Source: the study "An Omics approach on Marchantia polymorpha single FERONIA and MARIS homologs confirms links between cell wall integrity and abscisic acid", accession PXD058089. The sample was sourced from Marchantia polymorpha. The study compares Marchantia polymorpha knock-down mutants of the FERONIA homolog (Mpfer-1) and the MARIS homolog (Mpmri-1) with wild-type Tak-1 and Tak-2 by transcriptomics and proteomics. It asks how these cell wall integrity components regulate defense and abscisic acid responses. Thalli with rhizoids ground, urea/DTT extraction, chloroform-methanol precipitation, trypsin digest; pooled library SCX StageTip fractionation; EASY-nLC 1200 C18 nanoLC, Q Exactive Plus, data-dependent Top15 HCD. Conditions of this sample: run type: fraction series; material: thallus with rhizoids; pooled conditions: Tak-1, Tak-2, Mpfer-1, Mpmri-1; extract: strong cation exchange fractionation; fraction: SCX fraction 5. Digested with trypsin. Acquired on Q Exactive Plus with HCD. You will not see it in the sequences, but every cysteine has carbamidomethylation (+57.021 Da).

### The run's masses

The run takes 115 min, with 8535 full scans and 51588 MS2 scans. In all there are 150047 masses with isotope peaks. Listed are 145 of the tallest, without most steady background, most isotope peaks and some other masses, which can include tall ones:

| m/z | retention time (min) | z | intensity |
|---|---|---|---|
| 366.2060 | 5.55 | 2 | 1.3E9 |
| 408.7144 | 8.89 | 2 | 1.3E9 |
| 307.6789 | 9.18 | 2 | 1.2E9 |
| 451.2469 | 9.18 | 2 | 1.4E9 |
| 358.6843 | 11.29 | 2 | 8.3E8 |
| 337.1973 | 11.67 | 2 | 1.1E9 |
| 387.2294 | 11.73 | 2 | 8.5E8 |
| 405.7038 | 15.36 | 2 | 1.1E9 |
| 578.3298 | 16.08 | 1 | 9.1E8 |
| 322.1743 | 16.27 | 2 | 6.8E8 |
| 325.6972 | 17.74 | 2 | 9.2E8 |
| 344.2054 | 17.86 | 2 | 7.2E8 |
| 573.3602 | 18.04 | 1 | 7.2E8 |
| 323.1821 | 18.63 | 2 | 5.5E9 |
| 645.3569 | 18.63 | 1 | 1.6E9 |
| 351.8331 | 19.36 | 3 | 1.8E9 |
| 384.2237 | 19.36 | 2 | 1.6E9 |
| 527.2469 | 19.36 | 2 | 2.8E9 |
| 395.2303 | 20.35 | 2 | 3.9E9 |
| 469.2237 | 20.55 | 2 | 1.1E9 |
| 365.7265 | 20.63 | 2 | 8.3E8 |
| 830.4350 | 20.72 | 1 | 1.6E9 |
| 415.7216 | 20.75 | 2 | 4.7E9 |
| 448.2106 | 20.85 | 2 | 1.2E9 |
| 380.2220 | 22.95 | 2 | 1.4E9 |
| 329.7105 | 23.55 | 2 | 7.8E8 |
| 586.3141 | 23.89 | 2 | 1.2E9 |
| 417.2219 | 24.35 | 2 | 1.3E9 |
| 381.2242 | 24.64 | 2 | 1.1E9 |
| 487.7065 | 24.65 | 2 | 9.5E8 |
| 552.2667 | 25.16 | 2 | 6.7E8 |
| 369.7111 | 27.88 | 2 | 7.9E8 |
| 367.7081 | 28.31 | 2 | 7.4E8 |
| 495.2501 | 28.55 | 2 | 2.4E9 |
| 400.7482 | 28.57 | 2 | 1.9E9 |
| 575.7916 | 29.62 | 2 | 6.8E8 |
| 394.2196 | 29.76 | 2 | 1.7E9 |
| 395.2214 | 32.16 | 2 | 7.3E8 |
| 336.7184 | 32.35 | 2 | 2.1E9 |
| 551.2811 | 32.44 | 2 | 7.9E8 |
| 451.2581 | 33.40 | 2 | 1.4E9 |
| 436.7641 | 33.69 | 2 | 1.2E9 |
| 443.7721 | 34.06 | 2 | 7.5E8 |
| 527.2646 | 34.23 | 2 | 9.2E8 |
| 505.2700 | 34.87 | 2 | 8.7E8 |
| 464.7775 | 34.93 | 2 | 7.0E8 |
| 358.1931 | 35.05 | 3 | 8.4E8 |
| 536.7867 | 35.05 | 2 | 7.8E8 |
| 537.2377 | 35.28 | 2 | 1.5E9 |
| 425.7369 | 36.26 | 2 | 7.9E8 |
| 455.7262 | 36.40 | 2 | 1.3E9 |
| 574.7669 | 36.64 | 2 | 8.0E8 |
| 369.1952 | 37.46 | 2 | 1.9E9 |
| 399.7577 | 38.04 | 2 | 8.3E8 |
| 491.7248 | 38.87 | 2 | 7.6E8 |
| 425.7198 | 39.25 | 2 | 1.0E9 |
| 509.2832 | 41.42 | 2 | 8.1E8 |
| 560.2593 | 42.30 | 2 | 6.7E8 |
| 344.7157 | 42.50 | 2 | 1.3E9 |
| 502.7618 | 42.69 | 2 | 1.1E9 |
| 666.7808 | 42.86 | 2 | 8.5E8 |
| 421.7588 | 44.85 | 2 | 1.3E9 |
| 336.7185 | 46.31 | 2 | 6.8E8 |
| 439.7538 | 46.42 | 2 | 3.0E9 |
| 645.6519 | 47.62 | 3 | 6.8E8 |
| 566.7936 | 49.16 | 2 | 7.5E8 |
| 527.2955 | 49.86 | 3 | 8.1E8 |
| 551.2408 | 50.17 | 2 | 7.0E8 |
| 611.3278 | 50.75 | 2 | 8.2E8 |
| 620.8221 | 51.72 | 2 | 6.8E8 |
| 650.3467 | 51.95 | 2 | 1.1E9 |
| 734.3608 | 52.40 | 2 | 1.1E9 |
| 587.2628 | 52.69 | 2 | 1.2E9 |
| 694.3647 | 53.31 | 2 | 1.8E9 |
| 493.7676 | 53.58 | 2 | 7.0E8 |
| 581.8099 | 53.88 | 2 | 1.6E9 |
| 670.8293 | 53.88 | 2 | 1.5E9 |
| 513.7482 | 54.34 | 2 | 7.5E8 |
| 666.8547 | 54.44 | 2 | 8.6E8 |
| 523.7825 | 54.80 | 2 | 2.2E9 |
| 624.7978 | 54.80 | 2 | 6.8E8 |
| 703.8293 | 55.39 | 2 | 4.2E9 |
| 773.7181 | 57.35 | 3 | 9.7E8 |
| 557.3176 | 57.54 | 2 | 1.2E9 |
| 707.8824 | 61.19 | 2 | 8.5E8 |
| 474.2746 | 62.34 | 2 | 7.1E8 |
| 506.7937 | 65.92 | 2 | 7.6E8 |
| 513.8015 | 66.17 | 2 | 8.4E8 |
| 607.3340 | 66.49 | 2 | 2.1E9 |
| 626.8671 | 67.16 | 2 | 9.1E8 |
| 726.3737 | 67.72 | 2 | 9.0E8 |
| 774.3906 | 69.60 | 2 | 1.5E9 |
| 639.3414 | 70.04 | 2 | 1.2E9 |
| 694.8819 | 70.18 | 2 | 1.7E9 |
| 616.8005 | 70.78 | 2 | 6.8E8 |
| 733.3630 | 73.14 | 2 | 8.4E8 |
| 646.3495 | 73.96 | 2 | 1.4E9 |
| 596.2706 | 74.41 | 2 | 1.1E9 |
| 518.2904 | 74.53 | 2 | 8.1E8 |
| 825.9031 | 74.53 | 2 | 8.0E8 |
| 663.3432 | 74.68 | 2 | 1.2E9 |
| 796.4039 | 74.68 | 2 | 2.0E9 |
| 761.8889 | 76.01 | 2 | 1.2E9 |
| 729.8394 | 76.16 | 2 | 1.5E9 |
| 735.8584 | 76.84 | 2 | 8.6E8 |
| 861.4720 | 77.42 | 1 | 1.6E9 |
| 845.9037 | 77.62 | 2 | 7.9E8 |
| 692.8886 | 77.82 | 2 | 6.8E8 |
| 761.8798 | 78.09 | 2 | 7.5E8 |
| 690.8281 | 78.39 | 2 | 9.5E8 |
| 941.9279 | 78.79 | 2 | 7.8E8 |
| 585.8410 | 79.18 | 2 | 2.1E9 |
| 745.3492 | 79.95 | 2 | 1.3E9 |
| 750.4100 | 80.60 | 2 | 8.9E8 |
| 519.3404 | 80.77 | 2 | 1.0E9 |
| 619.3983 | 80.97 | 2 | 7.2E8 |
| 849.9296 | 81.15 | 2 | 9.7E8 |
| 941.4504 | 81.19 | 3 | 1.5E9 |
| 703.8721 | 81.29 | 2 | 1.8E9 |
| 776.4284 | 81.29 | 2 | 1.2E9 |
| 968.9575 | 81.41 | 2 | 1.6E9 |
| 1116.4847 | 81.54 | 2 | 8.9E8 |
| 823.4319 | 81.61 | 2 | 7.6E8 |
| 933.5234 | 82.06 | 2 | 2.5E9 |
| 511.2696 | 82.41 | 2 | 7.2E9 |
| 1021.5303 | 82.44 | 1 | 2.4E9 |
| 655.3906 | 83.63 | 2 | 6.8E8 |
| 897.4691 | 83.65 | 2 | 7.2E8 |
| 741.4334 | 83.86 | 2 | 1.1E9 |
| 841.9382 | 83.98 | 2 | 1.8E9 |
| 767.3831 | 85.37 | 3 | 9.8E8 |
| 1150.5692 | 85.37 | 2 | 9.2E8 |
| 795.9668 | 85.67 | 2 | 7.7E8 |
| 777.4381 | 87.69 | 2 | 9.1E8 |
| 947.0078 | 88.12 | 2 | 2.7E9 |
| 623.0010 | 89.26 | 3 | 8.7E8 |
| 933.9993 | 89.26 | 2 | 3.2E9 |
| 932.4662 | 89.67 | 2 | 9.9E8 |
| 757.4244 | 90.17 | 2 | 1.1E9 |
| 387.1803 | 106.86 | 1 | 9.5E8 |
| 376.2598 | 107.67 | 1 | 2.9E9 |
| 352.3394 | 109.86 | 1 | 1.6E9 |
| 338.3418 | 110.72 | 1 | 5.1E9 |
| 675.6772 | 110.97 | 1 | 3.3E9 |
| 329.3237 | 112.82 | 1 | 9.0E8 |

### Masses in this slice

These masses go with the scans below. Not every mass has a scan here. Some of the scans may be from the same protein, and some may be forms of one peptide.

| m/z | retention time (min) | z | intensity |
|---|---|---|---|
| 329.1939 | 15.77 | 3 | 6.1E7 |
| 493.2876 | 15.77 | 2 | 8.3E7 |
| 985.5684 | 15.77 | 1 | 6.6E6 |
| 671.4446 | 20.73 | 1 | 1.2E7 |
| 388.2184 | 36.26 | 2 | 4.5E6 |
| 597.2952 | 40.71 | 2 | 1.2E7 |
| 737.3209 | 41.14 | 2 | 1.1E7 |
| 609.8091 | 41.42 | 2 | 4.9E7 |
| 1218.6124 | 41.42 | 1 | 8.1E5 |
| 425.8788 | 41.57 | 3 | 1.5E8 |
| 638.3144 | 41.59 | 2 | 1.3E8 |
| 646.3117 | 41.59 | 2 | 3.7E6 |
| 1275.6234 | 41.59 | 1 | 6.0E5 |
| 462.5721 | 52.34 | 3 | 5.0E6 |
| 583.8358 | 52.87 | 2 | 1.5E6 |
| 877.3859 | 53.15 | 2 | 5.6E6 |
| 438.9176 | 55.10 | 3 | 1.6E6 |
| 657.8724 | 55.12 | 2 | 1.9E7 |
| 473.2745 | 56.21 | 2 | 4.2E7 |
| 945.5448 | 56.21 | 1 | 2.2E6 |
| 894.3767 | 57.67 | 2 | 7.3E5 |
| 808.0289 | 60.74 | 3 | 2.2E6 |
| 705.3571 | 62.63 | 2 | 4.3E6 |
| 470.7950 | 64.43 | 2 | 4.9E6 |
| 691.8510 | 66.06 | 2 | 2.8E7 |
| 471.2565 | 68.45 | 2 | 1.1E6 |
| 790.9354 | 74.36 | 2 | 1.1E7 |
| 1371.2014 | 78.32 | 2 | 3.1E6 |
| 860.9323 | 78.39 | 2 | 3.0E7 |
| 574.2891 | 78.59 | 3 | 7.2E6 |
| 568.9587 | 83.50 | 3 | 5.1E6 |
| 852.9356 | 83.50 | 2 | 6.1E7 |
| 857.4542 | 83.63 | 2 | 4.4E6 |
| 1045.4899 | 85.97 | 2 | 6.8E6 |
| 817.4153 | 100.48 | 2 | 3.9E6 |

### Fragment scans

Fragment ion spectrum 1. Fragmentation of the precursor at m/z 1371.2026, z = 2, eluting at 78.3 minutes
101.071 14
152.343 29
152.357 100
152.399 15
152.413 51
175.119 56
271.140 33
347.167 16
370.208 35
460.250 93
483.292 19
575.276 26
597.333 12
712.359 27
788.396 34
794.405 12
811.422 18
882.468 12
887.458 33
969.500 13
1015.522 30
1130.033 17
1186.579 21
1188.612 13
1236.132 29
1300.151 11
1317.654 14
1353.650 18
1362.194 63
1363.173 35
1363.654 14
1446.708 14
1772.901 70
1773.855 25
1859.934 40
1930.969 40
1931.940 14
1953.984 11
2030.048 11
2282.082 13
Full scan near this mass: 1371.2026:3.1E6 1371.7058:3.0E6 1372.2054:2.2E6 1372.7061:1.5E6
Candidates: unknown

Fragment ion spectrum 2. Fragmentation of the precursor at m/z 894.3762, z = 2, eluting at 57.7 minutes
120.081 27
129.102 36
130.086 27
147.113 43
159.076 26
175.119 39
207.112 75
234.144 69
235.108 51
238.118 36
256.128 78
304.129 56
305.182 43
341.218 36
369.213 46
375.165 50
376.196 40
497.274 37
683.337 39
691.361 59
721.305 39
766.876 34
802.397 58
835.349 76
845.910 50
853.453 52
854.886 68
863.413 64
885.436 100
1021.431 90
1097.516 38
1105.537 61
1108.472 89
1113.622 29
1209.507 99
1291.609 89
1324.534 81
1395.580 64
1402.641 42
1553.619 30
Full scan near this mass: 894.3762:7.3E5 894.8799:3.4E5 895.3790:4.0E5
Candidates:
* SFSAADTSWNTEDSGGR: 0.99
From: Mitochondrial carrier protein (Mp_7g09420, A0AAF6BXS0)
Fragment matches: 120.08 imm(F); 159.08 int(SA); 175.12 y1; 207.11 a2; 235.11 b2; 304.13 b3-H2O; 375.17 b4-H2O; 376.20 y4; 721.31 y7; 835.35 y8; 1021.43 y9; 1108.47 y10; 1209.51 y11; 1324.53 y12; 1395.58 y13; 1553.62 y15

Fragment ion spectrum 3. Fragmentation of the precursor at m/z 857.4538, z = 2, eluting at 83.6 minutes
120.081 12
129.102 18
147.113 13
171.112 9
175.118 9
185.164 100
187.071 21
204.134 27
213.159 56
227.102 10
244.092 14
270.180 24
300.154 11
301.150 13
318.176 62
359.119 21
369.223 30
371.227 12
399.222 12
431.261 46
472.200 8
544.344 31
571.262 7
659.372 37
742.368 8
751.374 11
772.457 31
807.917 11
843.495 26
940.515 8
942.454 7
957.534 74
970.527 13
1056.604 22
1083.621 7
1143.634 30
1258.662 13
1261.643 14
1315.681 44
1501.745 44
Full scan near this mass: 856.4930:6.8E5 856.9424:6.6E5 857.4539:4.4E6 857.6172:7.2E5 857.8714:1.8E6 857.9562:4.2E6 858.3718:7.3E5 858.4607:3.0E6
Candidates:
* VLGEGDSVNALDIINGK: 0.99
From: ER membrane protein complex subunit 1 (AXG93_4094s1010, A0A176VXH6)
Fragment matches: 129.10 y1-H2O; 147.11 y1; 171.11 int(LG); 185.16 a2; 187.07 int(GE); 204.13 y2; 213.16 b2; 244.09 int(GEG); 270.18 b3; 300.15 int(LGE); 301.15 y3-NH3; 318.18 y3; 359.12 int(GEGD); 371.23 a4; 399.22 b4; 431.26 y4; 544.34 y5; 659.37 y6; 742.37 y15-H2O++; 751.37 y15++; 772.46 y7; 807.92 y16++; 843.50 y8; 940.52 y9-NH3; 942.45 b10; 957.53 y9; 1056.60 y10; 1143.63 y11; 1258.66 y12; 1315.68 y13; 1501.75 y15

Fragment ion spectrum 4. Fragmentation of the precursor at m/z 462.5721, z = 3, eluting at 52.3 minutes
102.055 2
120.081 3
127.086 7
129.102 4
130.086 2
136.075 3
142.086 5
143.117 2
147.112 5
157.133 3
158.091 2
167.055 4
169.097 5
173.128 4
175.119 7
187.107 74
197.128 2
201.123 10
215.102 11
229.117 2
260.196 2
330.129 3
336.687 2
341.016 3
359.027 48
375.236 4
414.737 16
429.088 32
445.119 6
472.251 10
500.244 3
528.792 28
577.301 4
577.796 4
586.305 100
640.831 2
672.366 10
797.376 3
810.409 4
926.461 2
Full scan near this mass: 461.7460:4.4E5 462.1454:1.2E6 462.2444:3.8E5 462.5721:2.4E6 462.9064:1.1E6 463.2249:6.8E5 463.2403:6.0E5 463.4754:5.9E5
Candidates:
* DVDLDRPAELSR: 0.99
From: Casein kinase substrate phosphoprotein PP28 domain-containing protein (AXG93_4012s1310, A0A176VJY9)
Fragment matches: 102.06 imm(E); 158.09 y1-NH3; 169.10 int(PA); 173.13 int(LS-CO); 175.12 y1; 187.11 a2; 201.12 int(LS); 215.10 b2; 229.12 int(DL); 330.13 b3; 336.69 y6++; 375.24 y3; 414.74 y7++; 472.25 y8++; 500.24 int(DLDR); 528.79 y9++; 577.30 y10-H2O++; 577.80 y10-NH3++; 586.31 y10++; 672.37 y6; 926.46 y8-NH3

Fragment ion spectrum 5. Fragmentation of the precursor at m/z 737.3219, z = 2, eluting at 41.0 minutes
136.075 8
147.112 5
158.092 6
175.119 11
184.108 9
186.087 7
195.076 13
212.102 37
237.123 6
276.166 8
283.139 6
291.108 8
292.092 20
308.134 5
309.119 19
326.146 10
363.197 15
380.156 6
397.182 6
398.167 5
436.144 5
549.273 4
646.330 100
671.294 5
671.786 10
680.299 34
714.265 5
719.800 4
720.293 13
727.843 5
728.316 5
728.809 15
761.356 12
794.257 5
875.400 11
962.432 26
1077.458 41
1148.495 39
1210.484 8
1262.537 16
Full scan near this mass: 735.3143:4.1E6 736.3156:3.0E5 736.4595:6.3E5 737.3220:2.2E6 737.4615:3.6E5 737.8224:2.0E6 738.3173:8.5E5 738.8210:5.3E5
Candidates:
* NPNADSNDPWSTR: 0.99
From: CBS domain-containing protein (AXG93_59s1100, A0A176W4Y9)
Fragment matches: 158.09 y1-NH3; 175.12 y1; 184.11 a2; 186.09 int(NA); 195.08 b2-NH3; 212.10 b2; 276.17 y2; 283.14 int(PNA); 308.13 b3-H2O; 309.12 b3-NH3; 326.15 b3; 363.20 y3; 380.16 b4-NH3; 397.18 b4; 398.17 int(PNAD); 549.27 y4; 646.33 y5; 671.29 y12-H2O++; 671.79 y12-NH3++; 680.30 y12++; 728.32 precursor-H2O++; 728.81 precursor-NH3++; 761.36 y6; 875.40 y7; 962.43 y8; 1077.46 y9; 1148.50 y10; 1262.54 y11

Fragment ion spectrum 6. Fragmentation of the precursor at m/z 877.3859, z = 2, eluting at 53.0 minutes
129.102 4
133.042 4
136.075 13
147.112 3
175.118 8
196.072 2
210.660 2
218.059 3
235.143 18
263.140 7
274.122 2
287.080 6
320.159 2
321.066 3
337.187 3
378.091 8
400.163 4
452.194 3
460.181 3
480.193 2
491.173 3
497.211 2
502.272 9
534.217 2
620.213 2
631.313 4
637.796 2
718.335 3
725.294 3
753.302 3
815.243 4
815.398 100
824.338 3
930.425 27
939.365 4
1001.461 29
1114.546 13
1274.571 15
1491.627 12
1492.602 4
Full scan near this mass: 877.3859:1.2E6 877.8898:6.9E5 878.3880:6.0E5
Candidates:
* YVGCCLADPSEGGGGVR: 0.99
From: Amidohydrolase-related domain-containing protein (AXG93_2587s1050, A0A176WQJ3)
Fragment matches: 133.04 imm(C(cam)); 136.08 imm(Y); 175.12 y1; 218.06 int(GC); 235.14 a2; 263.14 b2; 274.12 int(CL); 320.16 b3; 321.07 int(CC); 378.09 int(GCC); 452.19 a4; 460.18 int(CLAD); 480.19 b4; 491.17 int(GCCL); 502.27 y6; 631.31 y7; 637.80 y13++; 753.30 b6; 815.40 y9; 824.34 b7; 930.43 y10; 939.37 b8; 1001.46 y11; 1114.55 y12; 1274.57 y13; 1491.63 y15

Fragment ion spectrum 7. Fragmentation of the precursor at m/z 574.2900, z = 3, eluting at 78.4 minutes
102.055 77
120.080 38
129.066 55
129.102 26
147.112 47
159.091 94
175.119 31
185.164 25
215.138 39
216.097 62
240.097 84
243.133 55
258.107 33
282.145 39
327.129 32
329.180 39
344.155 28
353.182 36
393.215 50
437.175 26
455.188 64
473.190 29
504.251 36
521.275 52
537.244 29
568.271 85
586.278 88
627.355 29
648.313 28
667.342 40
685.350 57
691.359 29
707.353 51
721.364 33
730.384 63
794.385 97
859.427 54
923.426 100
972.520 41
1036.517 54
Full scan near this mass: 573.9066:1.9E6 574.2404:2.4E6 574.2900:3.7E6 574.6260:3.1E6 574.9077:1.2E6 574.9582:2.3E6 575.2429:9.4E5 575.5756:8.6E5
Candidates:
* EQSQLVIESWQM[+15.9949]VK: 0.99
From: Globin domain-containing protein (AXG93_1112s1240, A0A176WAI3)
Fragment matches: 102.06 a1; 129.10 y1-H2O; 147.11 y1; 159.09 imm(W); 215.14 int(IE-CO); 216.10 int(QS); 240.10 b2-H2O; 243.13 int(IE); 258.11 b2; 327.13 b3-H2O; 329.18 int(SQL); 344.16 int(QSQ); 393.22 y3; 455.19 b4-H2O; 504.25 y4-NH3; 521.28 y4; 568.27 b5-H2O; 586.28 b5; 667.34 b6-H2O; 685.35 b6; 707.35 y5; 730.38 y6-CH4SO; 794.39 y6; 859.43 y7-CH4SO; 923.43 y7; 1036.52 y8

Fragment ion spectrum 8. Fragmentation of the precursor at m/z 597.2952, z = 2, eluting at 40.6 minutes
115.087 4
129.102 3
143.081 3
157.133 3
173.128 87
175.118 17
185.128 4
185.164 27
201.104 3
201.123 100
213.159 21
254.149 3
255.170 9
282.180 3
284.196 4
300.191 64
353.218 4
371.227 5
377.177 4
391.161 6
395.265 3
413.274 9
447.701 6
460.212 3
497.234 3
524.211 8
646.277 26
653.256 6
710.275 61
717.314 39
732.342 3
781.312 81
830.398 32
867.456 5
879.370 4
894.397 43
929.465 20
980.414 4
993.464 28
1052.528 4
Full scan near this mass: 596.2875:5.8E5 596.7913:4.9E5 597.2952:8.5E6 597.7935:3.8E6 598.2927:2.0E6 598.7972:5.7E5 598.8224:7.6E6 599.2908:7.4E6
Candidates:
* SIVLAGEM[+15.9949]SDR: 0.99
From: Uncharacterized protein (Mp_3g21360, A0AAF6B377)
Fragment matches: 157.13 int(LA-CO); 173.13 a2; 175.12 y1; 185.13 int(LA); 185.16 int(IV-CO); 201.12 b2; 213.16 int(IV); 282.18 b3-H2O; 284.20 int(VLA); 300.19 b3; 377.18 y3; 391.16 y7++; 395.27 b4-H2O; 413.27 b4; 447.70 y8++; 460.21 y4-CH4SO; 497.23 y9++; 524.21 y4; 646.28 y6-CH4SO; 653.26 y5; 710.28 y6; 717.31 y7-CH4SO; 781.31 y7; 830.40 y8-CH4SO; 894.40 y8; 929.47 y9-CH4SO; 993.46 y9

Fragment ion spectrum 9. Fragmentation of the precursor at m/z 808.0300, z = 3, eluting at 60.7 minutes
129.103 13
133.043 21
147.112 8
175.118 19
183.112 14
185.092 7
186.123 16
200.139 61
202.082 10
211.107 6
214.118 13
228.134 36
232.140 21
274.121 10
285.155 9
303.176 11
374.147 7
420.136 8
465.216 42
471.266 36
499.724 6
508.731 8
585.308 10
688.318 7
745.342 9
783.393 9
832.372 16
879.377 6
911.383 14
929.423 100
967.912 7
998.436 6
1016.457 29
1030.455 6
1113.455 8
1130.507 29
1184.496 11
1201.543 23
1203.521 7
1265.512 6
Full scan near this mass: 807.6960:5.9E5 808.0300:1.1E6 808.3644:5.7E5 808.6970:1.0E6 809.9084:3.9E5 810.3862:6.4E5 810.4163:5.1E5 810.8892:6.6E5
Candidates: unknown

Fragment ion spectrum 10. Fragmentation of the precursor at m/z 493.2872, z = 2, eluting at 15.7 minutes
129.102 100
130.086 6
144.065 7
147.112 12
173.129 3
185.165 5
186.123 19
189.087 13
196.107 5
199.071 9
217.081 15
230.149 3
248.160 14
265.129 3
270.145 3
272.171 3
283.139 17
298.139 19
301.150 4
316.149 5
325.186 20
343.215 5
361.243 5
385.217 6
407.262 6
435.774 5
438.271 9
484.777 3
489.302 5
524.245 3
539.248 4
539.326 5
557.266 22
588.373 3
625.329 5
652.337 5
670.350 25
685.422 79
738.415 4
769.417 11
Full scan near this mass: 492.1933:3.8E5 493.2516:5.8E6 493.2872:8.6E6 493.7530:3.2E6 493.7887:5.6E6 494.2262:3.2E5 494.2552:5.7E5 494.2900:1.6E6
Candidates:
* DGKPVQITK: 0.99
From: Pyruvate kinase (AXG93_4080s1050, A0A176VWU9)
Fragment matches: 129.10 y1-H2O; 130.09 y1-NH3; 147.11 y1; 230.15 y2-H2O; 248.16 y2; 283.14 b3-H2O; 301.15 b3; 325.19 int(PVQ); 343.22 y6++; 361.24 y3; 407.26 y7++; 435.77 y8++; 438.27 int(PVQI); 484.78 precursor-NH3++; 489.30 y4; 588.37 y5; 625.33 b6; 685.42 y6; 738.42 b7

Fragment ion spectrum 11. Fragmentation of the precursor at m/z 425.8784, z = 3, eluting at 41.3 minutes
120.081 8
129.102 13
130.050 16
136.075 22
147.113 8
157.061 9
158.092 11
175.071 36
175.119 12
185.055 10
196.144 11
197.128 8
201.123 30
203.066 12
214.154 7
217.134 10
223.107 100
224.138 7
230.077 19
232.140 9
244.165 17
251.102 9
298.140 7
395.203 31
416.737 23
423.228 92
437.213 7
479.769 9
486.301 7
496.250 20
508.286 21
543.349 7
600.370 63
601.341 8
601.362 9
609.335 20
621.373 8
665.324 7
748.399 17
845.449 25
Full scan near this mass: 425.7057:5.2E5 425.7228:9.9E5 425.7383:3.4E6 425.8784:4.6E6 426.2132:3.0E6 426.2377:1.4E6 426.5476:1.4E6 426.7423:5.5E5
Candidates:
* DSDIPFDKNPK: 0.99
From: Globin domain-containing protein (AXG93_1112s1240, A0A176WAI3)
Fragment matches: 120.08 imm(F); 129.10 y1-H2O; 147.11 y1; 175.07 a2; 185.06 b2-H2O; 203.07 b2; 244.17 y2; 423.23 y7++; 479.77 y8++; 486.30 y4; 748.40 y6; 845.45 y7

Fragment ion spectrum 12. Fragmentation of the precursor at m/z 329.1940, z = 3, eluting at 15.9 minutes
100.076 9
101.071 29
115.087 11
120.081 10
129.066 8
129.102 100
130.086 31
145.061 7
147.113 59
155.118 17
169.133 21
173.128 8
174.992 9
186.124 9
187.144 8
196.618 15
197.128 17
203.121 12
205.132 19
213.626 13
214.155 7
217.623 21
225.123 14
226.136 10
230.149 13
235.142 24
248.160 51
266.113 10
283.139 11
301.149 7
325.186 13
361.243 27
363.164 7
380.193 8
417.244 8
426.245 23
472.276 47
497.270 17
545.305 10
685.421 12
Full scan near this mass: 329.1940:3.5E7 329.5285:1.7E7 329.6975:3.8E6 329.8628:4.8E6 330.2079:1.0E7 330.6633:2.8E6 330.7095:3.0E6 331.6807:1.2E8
The same neutral mass as scan 10, at another charge and at about the same time. The peaks in common include scan 10's b3, y1, y2, y3 and y6.
Candidates:
* DGKPVQITK: 0.99
From: Pyruvate kinase (AXG93_4080s1050, A0A176VWU9)
Fragment matches: 101.07 imm(Q); 129.10 y1-H2O; 130.09 y1-NH3; 145.06 a2; 147.11 y1; 230.15 y2-H2O; 248.16 y2; 283.14 b3-H2O; 301.15 b3; 325.19 int(PVQ); 361.24 y3; 380.19 b4-H2O; 472.28 y4-NH3; 497.27 b5; 685.42 y6

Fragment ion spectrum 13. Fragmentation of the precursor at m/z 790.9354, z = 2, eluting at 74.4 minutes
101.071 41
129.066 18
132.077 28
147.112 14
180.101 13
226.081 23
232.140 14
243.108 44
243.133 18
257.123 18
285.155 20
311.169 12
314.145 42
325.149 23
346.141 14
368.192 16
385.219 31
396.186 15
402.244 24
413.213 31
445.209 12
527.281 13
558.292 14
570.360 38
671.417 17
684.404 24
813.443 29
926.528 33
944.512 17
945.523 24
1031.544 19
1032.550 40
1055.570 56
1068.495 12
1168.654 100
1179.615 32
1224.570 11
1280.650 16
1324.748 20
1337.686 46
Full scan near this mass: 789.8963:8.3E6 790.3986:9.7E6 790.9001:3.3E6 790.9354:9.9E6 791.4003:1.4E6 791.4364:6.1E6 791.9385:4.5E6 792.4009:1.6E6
Candidates:
* GAQGVIEIENPNLVK: 0.99
From: Casein kinase substrate phosphoprotein PP28 domain-containing protein (AXG93_4012s1310, A0A176VJY9)
Fragment matches: 101.07 a2; 129.07 b2; 147.11 y1; 243.13 int(IE); 257.12 b3; 285.16 int(QGV); 314.15 b4; 385.22 a5; 396.19 b5-NH3; 413.21 b5; 570.36 y5; 684.40 y6; 813.44 y7; 926.53 y8; 1055.57 y9; 1168.65 y10; 1324.75 y12

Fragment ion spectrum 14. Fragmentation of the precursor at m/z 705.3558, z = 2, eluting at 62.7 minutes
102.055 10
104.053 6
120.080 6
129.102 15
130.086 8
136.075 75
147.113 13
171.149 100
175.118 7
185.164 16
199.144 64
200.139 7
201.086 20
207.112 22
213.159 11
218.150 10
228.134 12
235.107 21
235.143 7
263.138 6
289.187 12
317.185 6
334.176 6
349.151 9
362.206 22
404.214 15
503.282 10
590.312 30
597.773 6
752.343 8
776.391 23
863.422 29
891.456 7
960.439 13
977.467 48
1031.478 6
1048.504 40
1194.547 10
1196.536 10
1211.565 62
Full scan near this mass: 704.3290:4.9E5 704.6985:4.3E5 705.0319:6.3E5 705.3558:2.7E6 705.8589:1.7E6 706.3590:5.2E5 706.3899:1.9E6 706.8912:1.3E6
Candidates:
* VVYANSWSVDAAK: 0.99
From: ER membrane protein complex subunit 1 (AXG93_4094s1010, A0A176VXH6)
Fragment matches: 129.10 y1-H2O; 130.09 y1-NH3; 136.08 imm(Y); 147.11 y1; 171.15 a2; 199.14 b2; 200.14 y2-H2O; 207.11 int(YA-CO); 218.15 y2; 235.11 int(YA); 235.14 int(VY-CO); 263.14 int(VY); 289.19 y3; 334.18 int(VYA); 349.15 int(YAN); 362.21 b3; 404.21 y4; 503.28 y5; 590.31 y6; 597.77 y11-NH3++; 776.39 y7; 863.42 y8; 960.44 y9-NH3; 977.47 y9; 1031.48 y10-NH3; 1048.50 y10; 1194.55 y11-NH3; 1211.57 y11

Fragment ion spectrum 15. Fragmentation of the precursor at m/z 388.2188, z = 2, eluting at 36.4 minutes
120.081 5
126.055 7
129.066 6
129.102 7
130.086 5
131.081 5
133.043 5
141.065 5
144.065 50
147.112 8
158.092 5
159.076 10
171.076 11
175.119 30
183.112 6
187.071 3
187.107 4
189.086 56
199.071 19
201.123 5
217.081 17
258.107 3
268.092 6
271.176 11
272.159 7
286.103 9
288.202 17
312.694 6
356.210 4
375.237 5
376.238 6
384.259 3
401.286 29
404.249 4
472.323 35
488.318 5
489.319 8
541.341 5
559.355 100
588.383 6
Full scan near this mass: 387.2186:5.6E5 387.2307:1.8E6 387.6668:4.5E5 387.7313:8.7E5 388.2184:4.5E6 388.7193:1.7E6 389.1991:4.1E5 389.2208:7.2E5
Candidates:
* DTSALLR: 0.90
From: UEV domain-containing protein (AXG93_4697s1290, A0A176VQB4)
Fragment matches: 131.08 int(SA-CO); 141.07 int(SA-H2O); 158.09 y1-NH3; 159.08 int(SA); 175.12 y1; 189.09 a2; 199.07 b2-H2O; 217.08 b2; 271.18 y2-NH3; 272.16 int(SAL); 286.10 b3-H2O; 288.20 y2; 384.26 y3-NH3; 401.29 y3; 472.32 y4; 541.34 y5-H2O; 559.36 y5

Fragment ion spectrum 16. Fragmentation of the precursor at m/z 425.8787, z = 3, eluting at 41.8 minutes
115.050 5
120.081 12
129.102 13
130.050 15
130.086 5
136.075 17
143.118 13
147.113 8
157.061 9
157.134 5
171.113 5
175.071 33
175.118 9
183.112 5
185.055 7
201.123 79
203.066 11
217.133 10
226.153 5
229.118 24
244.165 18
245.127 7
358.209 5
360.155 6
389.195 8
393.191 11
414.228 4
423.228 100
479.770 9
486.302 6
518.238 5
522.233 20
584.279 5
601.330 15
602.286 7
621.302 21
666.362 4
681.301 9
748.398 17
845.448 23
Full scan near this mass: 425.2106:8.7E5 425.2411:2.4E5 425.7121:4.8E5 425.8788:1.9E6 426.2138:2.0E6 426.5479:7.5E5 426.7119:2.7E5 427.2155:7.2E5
The same precursor as scan 11. The peaks in common include that scan's b2, y1, y2, y4, y6, y7, y7++ and y8++.
Candidates:
* DSDIPFDKNPK: 0.99
From: Globin domain-containing protein (AXG93_1112s1240, A0A176WAI3)
Fragment matches: 120.08 imm(F); 129.10 y1-H2O; 130.09 y1-NH3; 147.11 y1; 175.07 a2; 185.06 b2-H2O; 201.12 int(DI-CO); 203.07 b2; 217.13 int(PF-CO); 226.15 y2-H2O; 229.12 int(DI); 244.17 y2; 245.13 int(PF); 358.21 y3; 360.16 int(PFD); 414.23 y7-H2O++; 423.23 y7++; 479.77 y8++; 486.30 y4; 601.33 y5; 748.40 y6; 845.45 y7

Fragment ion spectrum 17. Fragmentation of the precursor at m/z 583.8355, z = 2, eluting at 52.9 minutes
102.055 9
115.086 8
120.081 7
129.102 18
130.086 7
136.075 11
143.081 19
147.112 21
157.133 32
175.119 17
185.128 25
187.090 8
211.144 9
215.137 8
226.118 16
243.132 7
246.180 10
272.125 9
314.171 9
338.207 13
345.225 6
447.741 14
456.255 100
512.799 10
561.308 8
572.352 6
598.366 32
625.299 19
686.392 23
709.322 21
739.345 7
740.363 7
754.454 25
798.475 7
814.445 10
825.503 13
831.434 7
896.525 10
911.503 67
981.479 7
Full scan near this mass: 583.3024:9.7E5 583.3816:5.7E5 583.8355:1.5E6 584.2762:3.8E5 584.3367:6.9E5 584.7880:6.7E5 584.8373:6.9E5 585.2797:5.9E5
Candidates:
* AALPQNVQGLR: 0.99
From: Equilibrative nucleoside transporter (AXG93_4324s1120, A0A176W2B0)
Fragment matches: 115.09 a2; 143.08 b2; 157.13 int(AL-CO); 175.12 y1; 185.13 int(AL); 211.14 int(LP); 226.12 int(PQ); 345.23 y3; 447.74 y8-NH3++; 456.26 y8++; 512.80 y9++; 572.35 y5; 686.39 y6; 814.45 y7; 911.50 y8

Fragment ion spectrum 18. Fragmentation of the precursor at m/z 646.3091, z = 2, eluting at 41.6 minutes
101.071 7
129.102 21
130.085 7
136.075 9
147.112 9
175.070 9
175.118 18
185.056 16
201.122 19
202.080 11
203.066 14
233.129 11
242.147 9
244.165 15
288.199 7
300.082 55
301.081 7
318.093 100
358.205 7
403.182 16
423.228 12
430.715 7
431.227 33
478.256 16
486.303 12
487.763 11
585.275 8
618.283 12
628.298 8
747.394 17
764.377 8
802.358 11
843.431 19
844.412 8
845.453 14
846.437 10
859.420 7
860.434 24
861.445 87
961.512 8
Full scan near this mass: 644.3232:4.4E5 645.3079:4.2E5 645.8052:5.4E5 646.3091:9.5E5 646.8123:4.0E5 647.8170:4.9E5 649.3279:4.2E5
Relative to scan 16, the neutral mass is about 15.99 Da heavier. Shared peaks include scan 16's b2, y1, y2, y3 and y4. Shifted by that mass, divided by the ion's charge: scan 16's y7 to 861.45, y7++ to 431.23, y8++ to 487.76.
Candidates:
* DSDIP[+15.9949]FDKNPK: 0.70
* another sequence or form: 0.30
From: Globin domain-containing protein (AXG93_1112s1240, A0A176WAI3), if the peptide is right
Fragment matches: 129.10 y1-H2O; 130.09 y1-NH3; 147.11 y1; 175.07 a2; 185.06 b2-H2O; 203.07 b2; 244.17 y2; 300.08 b3-H2O; 318.09 b3; 358.21 y3; 431.23 y7++; 486.30 y4; 487.76 y8++; 618.28 int(P[+15.9949]FDKN); 843.43 y7-H2O; 844.41 y7-NH3; 861.45 y7

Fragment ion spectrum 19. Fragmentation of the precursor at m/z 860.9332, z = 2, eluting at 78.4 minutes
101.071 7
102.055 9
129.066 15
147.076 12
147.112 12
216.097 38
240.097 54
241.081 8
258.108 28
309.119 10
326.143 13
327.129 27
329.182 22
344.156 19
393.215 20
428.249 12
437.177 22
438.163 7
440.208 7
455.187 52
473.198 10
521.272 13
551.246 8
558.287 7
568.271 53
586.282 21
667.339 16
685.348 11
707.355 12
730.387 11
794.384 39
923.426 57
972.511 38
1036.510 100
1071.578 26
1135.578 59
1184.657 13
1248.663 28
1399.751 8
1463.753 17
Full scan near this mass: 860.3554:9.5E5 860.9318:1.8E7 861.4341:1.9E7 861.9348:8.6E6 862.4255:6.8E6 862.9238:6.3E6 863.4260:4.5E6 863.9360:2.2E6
Same neutral mass as scan 7, in a different charge state and at about the same time. Recurring here: scan 7's b6, y1, y3, y4, y5, y6, y7 and y8.
Candidates:
* EQSQLVIESWQM[+15.9949]VK: 0.99
From: Globin domain-containing protein (AXG93_1112s1240, A0A176WAI3)
Fragment matches: 101.07 imm(Q); 102.06 a1; 147.11 y1; 216.10 int(QS); 240.10 b2-H2O; 241.08 b2-NH3; 258.11 b2; 326.14 int(QSQ-H2O); 327.13 b3-H2O; 329.18 int(SQL); 344.16 int(QSQ); 393.22 y3; 428.25 int(SQLV); 455.19 b4-H2O; 473.20 b4; 521.27 y4; 558.29 a5; 568.27 b5-H2O; 586.28 b5; 667.34 b6-H2O; 685.35 b6; 707.36 y5; 730.39 y6-CH4SO; 794.38 y6; 923.43 y7; 972.51 y8-CH4SO; 1036.51 y8; 1071.58 y9-CH4SO; 1135.58 y9; 1184.66 y10-CH4SO; 1248.66 y10; 1399.75 y12-CH4SO; 1463.75 y12

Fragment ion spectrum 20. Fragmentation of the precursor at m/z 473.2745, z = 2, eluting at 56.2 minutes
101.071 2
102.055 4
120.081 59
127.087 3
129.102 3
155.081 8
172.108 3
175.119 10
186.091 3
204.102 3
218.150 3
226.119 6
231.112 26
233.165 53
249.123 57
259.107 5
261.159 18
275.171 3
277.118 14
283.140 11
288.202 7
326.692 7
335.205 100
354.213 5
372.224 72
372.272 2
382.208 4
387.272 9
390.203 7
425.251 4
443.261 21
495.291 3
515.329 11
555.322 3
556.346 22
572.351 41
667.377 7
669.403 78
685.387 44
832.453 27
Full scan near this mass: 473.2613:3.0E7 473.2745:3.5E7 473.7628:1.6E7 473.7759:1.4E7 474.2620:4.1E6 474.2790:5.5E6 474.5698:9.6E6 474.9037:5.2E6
Candidates:
* IFEIAPGAK: 0.99
From: Globin domain-containing protein (AXG93_1112s1240, A0A176WAI3)
Fragment matches: 102.06 imm(E); 120.08 imm(F); 127.09 int(PG-CO); 129.10 y1-H2O; 155.08 int(PG); 218.15 y2; 226.12 int(APG); 233.17 a2; 261.16 b2; 275.17 y3; 354.21 y4-H2O; 372.22 y4; 390.20 b3; 443.26 y5; 556.35 y6; 667.38 y7-H2O; 685.39 y7; 832.45 y8
Likely co-fragmented peptide: EFPGQVLR, charge 2, m/z 473.26; its peaks: 175.12 y1; 277.12 b2; 288.20 y2; 387.27 y3; 515.33 y4; 572.35 y5; 669.40 y6

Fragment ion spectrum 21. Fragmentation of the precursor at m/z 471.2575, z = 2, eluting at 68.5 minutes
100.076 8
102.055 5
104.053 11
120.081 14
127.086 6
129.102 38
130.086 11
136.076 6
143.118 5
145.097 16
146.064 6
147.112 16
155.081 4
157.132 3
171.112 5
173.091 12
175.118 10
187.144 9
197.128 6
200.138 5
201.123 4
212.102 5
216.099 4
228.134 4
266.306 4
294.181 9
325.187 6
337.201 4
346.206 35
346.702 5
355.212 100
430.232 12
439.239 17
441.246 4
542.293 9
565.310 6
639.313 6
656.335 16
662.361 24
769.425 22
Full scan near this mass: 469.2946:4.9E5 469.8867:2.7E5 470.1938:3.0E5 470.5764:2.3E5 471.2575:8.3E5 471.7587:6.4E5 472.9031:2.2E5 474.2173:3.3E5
Candidates:
* ATLNTFFK: 0.99
From: Uncharacterized protein (Mp_3g21360, A0AAF6B377)
Fragment matches: 120.08 imm(F); 129.10 y1-H2O; 130.09 y1-NH3; 145.10 a2; 147.11 y1; 155.08 b2-H2O; 173.09 b2; 294.18 y2; 441.25 y3; 542.29 y4; 639.31 y5-NH3; 656.34 y5; 769.43 y6

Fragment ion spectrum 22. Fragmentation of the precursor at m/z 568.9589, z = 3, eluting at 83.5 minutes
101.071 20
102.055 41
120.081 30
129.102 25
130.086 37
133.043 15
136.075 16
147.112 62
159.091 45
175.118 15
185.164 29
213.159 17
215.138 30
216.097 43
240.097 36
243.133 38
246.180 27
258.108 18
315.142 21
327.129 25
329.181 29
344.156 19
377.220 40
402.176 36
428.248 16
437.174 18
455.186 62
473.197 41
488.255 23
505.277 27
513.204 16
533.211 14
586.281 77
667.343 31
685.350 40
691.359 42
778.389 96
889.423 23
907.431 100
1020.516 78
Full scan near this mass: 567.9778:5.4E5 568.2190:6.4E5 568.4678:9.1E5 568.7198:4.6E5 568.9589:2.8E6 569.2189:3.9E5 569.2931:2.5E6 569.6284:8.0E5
Compared with scan 7, this peptide measures about 15.99 Da lighter. Recurring here: scan 7's b2, b5, b6 and y1. Shifted by that mass: that scan's y3 to 377.22, y4 to 505.28, y5 to 691.36, y6 to 778.39, y7 to 907.43.
Candidates:
* EQSQLVIESWQMVK: 0.99
From: Globin domain-containing protein (AXG93_1112s1240, A0A176WAI3)
Fragment matches: 101.07 imm(Q); 102.06 a1; 129.10 y1-H2O; 130.09 y1-NH3; 147.11 y1; 159.09 imm(W); 185.16 int(LV-CO); 213.16 int(LV); 215.14 int(IE-CO); 216.10 int(QS); 240.10 b2-H2O; 243.13 int(IE); 246.18 y2; 258.11 b2; 315.14 int(WQ); 327.13 b3-H2O; 329.18 int(SQL); 344.16 int(QSQ); 377.22 y3; 402.18 int(SWQ); 428.25 int(SQLV); 455.19 b4-H2O; 473.20 b4; 488.26 y4-NH3; 505.28 y4; 586.28 b5; 667.34 b6-H2O; 685.35 b6; 691.36 y5; 778.39 y6; 889.42 y7-H2O; 907.43 y7; 1020.52 y8

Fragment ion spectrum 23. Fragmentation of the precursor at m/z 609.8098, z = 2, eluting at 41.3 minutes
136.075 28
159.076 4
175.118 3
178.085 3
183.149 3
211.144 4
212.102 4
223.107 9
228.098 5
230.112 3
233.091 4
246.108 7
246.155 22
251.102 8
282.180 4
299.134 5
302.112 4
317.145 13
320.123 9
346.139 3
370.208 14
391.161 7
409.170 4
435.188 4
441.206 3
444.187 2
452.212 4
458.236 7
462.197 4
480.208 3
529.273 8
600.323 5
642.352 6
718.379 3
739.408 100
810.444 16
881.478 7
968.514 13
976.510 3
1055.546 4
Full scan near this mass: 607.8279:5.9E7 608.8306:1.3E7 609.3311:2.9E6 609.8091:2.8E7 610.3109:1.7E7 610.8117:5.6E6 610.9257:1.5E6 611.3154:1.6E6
Candidates:
* YSSAAPLAPDAR: 0.99
From: PsbP C-terminal domain-containing protein (Mp_1g00680, A0AAF6AK13)
Fragment matches: 136.08 imm(Y); 159.08 int(SA); 175.12 y1; 183.15 int(PL-CO); 211.14 int(PL); 212.10 int(SAA-H2O); 223.11 a2; 228.10 int(SSA-H2O); 230.11 int(SAA); 233.09 b2-H2O; 246.11 int(SSA); 246.16 y2; 251.10 b2; 282.18 int(APL); 317.15 int(SSAA); 320.12 b3-H2O; 370.21 y7++; 391.16 b4-H2O; 409.17 b4; 441.21 y4-NH3; 452.21 a5; 458.24 y4; 462.20 b5-H2O; 480.21 b5; 529.27 y5; 642.35 y6; 739.41 y7; 810.44 y8; 881.48 y9; 968.51 y10; 1055.55 y11

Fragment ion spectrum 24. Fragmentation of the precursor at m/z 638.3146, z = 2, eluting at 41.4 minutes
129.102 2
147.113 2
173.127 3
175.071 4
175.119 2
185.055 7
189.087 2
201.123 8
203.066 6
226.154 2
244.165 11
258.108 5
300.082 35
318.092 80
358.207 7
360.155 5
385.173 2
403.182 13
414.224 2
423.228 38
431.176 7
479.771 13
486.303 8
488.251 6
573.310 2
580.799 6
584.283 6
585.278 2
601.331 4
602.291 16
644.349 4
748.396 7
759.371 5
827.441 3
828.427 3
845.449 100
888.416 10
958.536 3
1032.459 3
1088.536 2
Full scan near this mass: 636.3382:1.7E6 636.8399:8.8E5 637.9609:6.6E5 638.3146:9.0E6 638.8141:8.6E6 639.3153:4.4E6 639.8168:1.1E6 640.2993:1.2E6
Same neutral mass as scan 16, in a different charge state and at about the same time. The peaks in common include that scan's y2, y3, y4, y5, y6, y7, y7++ and y8++.
Candidates:
* DSDIPFDKNPK: 0.99
From: Globin domain-containing protein (AXG93_1112s1240, A0A176WAI3)
Fragment matches: 129.10 y1-H2O; 147.11 y1; 175.07 a2; 185.06 b2-H2O; 203.07 b2; 226.15 y2-H2O; 244.17 y2; 300.08 b3-H2O; 318.09 b3; 358.21 y3; 360.16 int(PFD); 403.18 a4; 414.22 y7-H2O++; 423.23 y7++; 431.18 b4; 479.77 y8++; 486.30 y4; 488.25 int(PFDK); 580.80 y10++; 601.33 y5; 602.29 int(PFDKN); 748.40 y6; 827.44 y7-H2O; 828.43 y7-NH3; 845.45 y7; 958.54 y8; 1032.46 b9

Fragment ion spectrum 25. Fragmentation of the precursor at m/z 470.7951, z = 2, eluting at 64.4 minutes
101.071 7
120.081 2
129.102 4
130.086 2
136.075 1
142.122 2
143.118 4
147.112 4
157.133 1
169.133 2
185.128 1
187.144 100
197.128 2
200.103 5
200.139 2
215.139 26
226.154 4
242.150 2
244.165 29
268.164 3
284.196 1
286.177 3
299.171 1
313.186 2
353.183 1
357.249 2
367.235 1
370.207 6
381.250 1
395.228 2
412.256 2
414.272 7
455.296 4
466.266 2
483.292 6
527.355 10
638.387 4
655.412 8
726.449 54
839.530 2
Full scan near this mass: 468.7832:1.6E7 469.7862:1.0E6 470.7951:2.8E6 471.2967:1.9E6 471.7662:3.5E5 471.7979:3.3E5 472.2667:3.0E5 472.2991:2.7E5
Candidates:
* TLAQLGLPK: 0.99
From: CBS domain-containing protein (AXG93_59s1100, A0A176W4Y9)
Fragment matches: 101.07 imm(Q); 129.10 y1-H2O; 130.09 y1-NH3; 147.11 y1; 157.13 int(LA-CO); 185.13 int(LA); 187.14 a2; 197.13 b2-H2O; 200.10 int(AQ); 215.14 b2; 226.15 y2-H2O; 242.15 int(QL); 244.17 y2; 268.16 b3-H2O; 284.20 int(LGL); 286.18 b3; 299.17 int(QLG); 313.19 int(LAQ); 357.25 y3; 370.21 int(AQLG); 381.25 int(LGLP); 412.26 int(QLGL); 414.27 y4; 527.36 y5; 638.39 y6-NH3; 655.41 y6; 726.45 y7; 839.53 y8

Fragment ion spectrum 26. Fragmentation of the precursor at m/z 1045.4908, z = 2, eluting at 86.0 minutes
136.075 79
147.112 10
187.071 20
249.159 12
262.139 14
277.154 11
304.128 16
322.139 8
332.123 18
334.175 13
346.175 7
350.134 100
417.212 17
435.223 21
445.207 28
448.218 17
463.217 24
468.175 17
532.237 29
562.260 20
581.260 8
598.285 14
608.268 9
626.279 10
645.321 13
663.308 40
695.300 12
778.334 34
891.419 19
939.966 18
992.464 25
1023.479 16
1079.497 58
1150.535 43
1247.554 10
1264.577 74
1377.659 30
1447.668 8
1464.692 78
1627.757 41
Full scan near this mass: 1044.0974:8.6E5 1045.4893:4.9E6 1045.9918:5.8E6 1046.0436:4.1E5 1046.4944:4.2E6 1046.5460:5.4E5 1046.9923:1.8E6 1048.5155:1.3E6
Candidates:
* EGYLYSLNASTLDTNWDK: 0.99
From: PsbP C-terminal domain-containing protein (Mp_1g00680, A0AAF6AK13)
Fragment matches: 136.08 imm(Y); 147.11 y1; 187.07 b2; 249.16 int(YL-CO); 262.14 y2; 277.15 int(YL); 322.14 a3; 332.12 b3-H2O; 334.18 int(GYL); 350.13 b3; 435.22 a4; 445.21 b4-H2O; 448.22 y3; 463.22 b4; 562.26 y4; 598.29 a5; 608.27 b5-H2O; 626.28 b5; 663.31 y5; 695.30 b6-H2O; 778.33 y6; 891.42 y7; 992.46 y8; 1079.50 y9; 1150.54 y10; 1247.55 y11-NH3; 1264.58 y11; 1377.66 y12; 1447.67 y13-NH3; 1464.69 y13; 1627.76 y14

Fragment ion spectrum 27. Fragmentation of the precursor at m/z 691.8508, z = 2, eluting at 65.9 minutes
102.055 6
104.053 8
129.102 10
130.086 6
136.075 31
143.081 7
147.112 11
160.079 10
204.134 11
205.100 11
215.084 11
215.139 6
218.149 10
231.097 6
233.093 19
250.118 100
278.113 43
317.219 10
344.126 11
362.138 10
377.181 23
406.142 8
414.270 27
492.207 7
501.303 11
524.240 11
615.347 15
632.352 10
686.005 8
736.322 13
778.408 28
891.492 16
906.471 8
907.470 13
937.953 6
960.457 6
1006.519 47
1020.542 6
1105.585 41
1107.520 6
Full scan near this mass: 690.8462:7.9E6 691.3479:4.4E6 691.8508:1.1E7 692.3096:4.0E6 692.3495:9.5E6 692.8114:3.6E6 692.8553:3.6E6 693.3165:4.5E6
Candidates:
* NYVDLYNSPVAK: 0.99
From: Uncharacterized protein (Mp_3g21360, A0AAF6B377)
Fragment matches: 129.10 y1-H2O; 130.09 y1-NH3; 136.08 imm(Y); 147.11 y1; 218.15 y2; 250.12 a2; 278.11 b2; 317.22 y3; 377.18 b3; 414.27 y4; 492.21 b4; 501.30 y5; 615.35 y6; 778.41 y7; 891.49 y8; 1006.52 y9; 1105.59 y10

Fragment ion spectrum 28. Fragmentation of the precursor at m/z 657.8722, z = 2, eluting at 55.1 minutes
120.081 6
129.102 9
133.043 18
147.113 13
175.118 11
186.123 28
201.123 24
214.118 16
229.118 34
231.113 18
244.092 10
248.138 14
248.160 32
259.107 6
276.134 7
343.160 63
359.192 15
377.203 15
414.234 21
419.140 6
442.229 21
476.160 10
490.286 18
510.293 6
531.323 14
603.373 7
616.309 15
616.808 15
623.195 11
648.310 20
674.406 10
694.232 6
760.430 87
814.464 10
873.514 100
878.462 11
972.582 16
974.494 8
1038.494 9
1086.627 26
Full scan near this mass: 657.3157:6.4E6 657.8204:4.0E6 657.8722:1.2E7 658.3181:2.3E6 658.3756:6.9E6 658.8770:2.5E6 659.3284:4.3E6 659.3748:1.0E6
Candidates:
* VENVITQSAVVR: 0.99
From: CBS domain-containing protein (AXG93_59s1100, A0A176W4Y9)
Fragment matches: 175.12 y1; 186.12 int(NV-CO); 201.12 a2; 214.12 int(NV); 229.12 b2; 244.09 int(EN); 343.16 b3; 414.23 a4; 442.23 b4; 531.32 y5; 760.43 y7; 873.51 y8; 972.58 y9; 1086.63 y10
Likely co-fragmented peptide: QFCGM[+15.9949]AIIETK, charge 2, m/z 657.31; its peaks: 147.11 y1; 248.16 y2; 276.13 b2; 377.20 y3; 490.29 y4; 603.37 y5; 674.41 y6; 878.46 y8; 1038.49 y9

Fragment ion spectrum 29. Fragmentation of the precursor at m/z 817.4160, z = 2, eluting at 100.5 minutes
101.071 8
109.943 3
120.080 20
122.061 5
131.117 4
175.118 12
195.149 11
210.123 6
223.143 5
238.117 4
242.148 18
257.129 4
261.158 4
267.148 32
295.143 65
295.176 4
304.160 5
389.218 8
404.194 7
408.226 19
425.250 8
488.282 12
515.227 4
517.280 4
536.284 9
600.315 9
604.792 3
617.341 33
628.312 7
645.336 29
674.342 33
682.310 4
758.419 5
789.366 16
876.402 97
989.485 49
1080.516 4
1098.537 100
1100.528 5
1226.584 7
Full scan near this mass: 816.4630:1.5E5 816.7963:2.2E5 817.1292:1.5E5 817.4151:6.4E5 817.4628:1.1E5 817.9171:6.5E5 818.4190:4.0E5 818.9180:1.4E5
Candidates: unknown

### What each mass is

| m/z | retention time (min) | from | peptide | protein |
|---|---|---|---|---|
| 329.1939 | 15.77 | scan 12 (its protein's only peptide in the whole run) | DGKPVQITK | Pyruvate kinase (A0A176VWU9) (rests on one peptide) |
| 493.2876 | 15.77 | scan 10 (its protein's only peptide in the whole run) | DGKPVQITK | Pyruvate kinase (A0A176VWU9) (rests on one peptide) |
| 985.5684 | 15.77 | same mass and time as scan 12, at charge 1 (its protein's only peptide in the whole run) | DGKPVQITK | Pyruvate kinase (A0A176VWU9) (rests on one peptide) |
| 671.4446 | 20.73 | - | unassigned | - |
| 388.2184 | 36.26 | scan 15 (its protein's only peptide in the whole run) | DTSALLR | UEV domain-containing protein (A0A176VQB4) (rests on one peptide) |
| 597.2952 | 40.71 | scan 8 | SIVLAGEM[+15.9949]SDR | Uncharacterized protein (A0AAF6B377) |
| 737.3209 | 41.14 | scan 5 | NPNADSNDPWSTR | CBS domain-containing protein (A0A176W4Y9) |
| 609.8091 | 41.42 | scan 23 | YSSAAPLAPDAR | PsbP C-terminal domain-containing protein (A0AAF6AK13) |
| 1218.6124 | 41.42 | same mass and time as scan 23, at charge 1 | YSSAAPLAPDAR | PsbP C-terminal domain-containing protein (A0AAF6AK13) |
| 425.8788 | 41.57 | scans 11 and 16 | DSDIPFDKNPK | Globin domain-containing protein (A0A176WAI3) |
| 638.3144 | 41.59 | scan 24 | DSDIPFDKNPK | Globin domain-containing protein (A0A176WAI3) |
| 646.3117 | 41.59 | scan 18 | DSDIP[+15.9949]FDKNPK (uncertain) | Globin domain-containing protein (A0A176WAI3), if the peptide is right |
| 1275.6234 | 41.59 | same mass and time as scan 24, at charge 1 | DSDIPFDKNPK | Globin domain-containing protein (A0A176WAI3) |
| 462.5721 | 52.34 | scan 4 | DVDLDRPAELSR | Casein kinase substrate phosphoprotein PP28 domain-containing protein (A0A176VJY9) |
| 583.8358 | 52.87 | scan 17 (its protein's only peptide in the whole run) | AALPQNVQGLR | Equilibrative nucleoside transporter (A0A176W2B0) (rests on one peptide) |
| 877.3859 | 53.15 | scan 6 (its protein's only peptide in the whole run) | YVGCCLADPSEGGGGVR | Amidohydrolase-related domain-containing protein (A0A176WQJ3) (rests on one peptide) |
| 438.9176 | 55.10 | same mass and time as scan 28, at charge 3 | VENVITQSAVVR | CBS domain-containing protein (A0A176W4Y9) |
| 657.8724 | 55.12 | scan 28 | VENVITQSAVVR | CBS domain-containing protein (A0A176W4Y9) |
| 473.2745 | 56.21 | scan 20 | IFEIAPGAK | Globin domain-containing protein (A0A176WAI3) |
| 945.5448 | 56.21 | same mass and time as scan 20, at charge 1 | IFEIAPGAK | Globin domain-containing protein (A0A176WAI3) |
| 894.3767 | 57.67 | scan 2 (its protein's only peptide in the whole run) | SFSAADTSWNTEDSGGR | Mitochondrial carrier protein (A0AAF6BXS0) (rests on one peptide) |
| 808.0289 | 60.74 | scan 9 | unassigned | - |
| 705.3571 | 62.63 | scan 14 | VVYANSWSVDAAK | ER membrane protein complex subunit 1 (A0A176VXH6) |
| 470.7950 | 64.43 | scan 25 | TLAQLGLPK | CBS domain-containing protein (A0A176W4Y9) |
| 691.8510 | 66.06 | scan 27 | NYVDLYNSPVAK | Uncharacterized protein (A0AAF6B377) |
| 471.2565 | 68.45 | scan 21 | ATLNTFFK | Uncharacterized protein (A0AAF6B377) |
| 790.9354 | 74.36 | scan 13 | GAQGVIEIENPNLVK | Casein kinase substrate phosphoprotein PP28 domain-containing protein (A0A176VJY9) |
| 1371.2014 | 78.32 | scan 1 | unassigned | - |
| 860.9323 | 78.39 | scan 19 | EQSQLVIESWQM[+15.9949]VK | Globin domain-containing protein (A0A176WAI3) |
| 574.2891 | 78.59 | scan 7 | EQSQLVIESWQM[+15.9949]VK | Globin domain-containing protein (A0A176WAI3) |
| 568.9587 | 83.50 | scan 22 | EQSQLVIESWQMVK | Globin domain-containing protein (A0A176WAI3) |
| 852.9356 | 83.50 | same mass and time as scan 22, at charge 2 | EQSQLVIESWQMVK | Globin domain-containing protein (A0A176WAI3) |
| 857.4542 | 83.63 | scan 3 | VLGEGDSVNALDIINGK | ER membrane protein complex subunit 1 (A0A176VXH6) |
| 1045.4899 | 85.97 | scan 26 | EGYLYSLNASTLDTNWDK | PsbP C-terminal domain-containing protein (A0AAF6AK13) |
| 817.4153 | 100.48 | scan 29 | unassigned | - |

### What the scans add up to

- Scans 3 and 14: 2 peptides of ER membrane protein complex subunit 1 (AXG93_4094s1010, A0A176VXH6). These scans cover residues 83-99 and 357-369 of its 998 residues.
- Scans 4 and 13: 2 peptides of Casein kinase substrate phosphoprotein PP28 domain-containing protein (AXG93_4012s1310, A0A176VJY9). These scans cover residues 67-81 and 89-100 of its 164 residues.
- Scans 5, 25 and 28: 3 peptides of CBS domain-containing protein (AXG93_59s1100, A0A176W4Y9). These scans cover residues 88-100, 254-265 and 283-291 of its 451 residues.
- Scans 7, 11, 16, 19, 20, 22 and 24: 3 peptides of Globin domain-containing protein (AXG93_1112s1240, A0A176WAI3). These scans cover residues 66-79, 93-101 and 109-119 of its 272 residues. Scan 18 may belong here too.
- Scans 8, 21 and 27: 3 peptides of Uncharacterized protein (Mp_3g21360, A0AAF6B377). These scans cover residues 80-87 and 110-132 of its 325 residues.
- Scans 23 and 26: 2 peptides of PsbP C-terminal domain-containing protein (Mp_1g00680, A0AAF6AK13). These scans cover residues 155-166 and 276-293 of its 325 residues.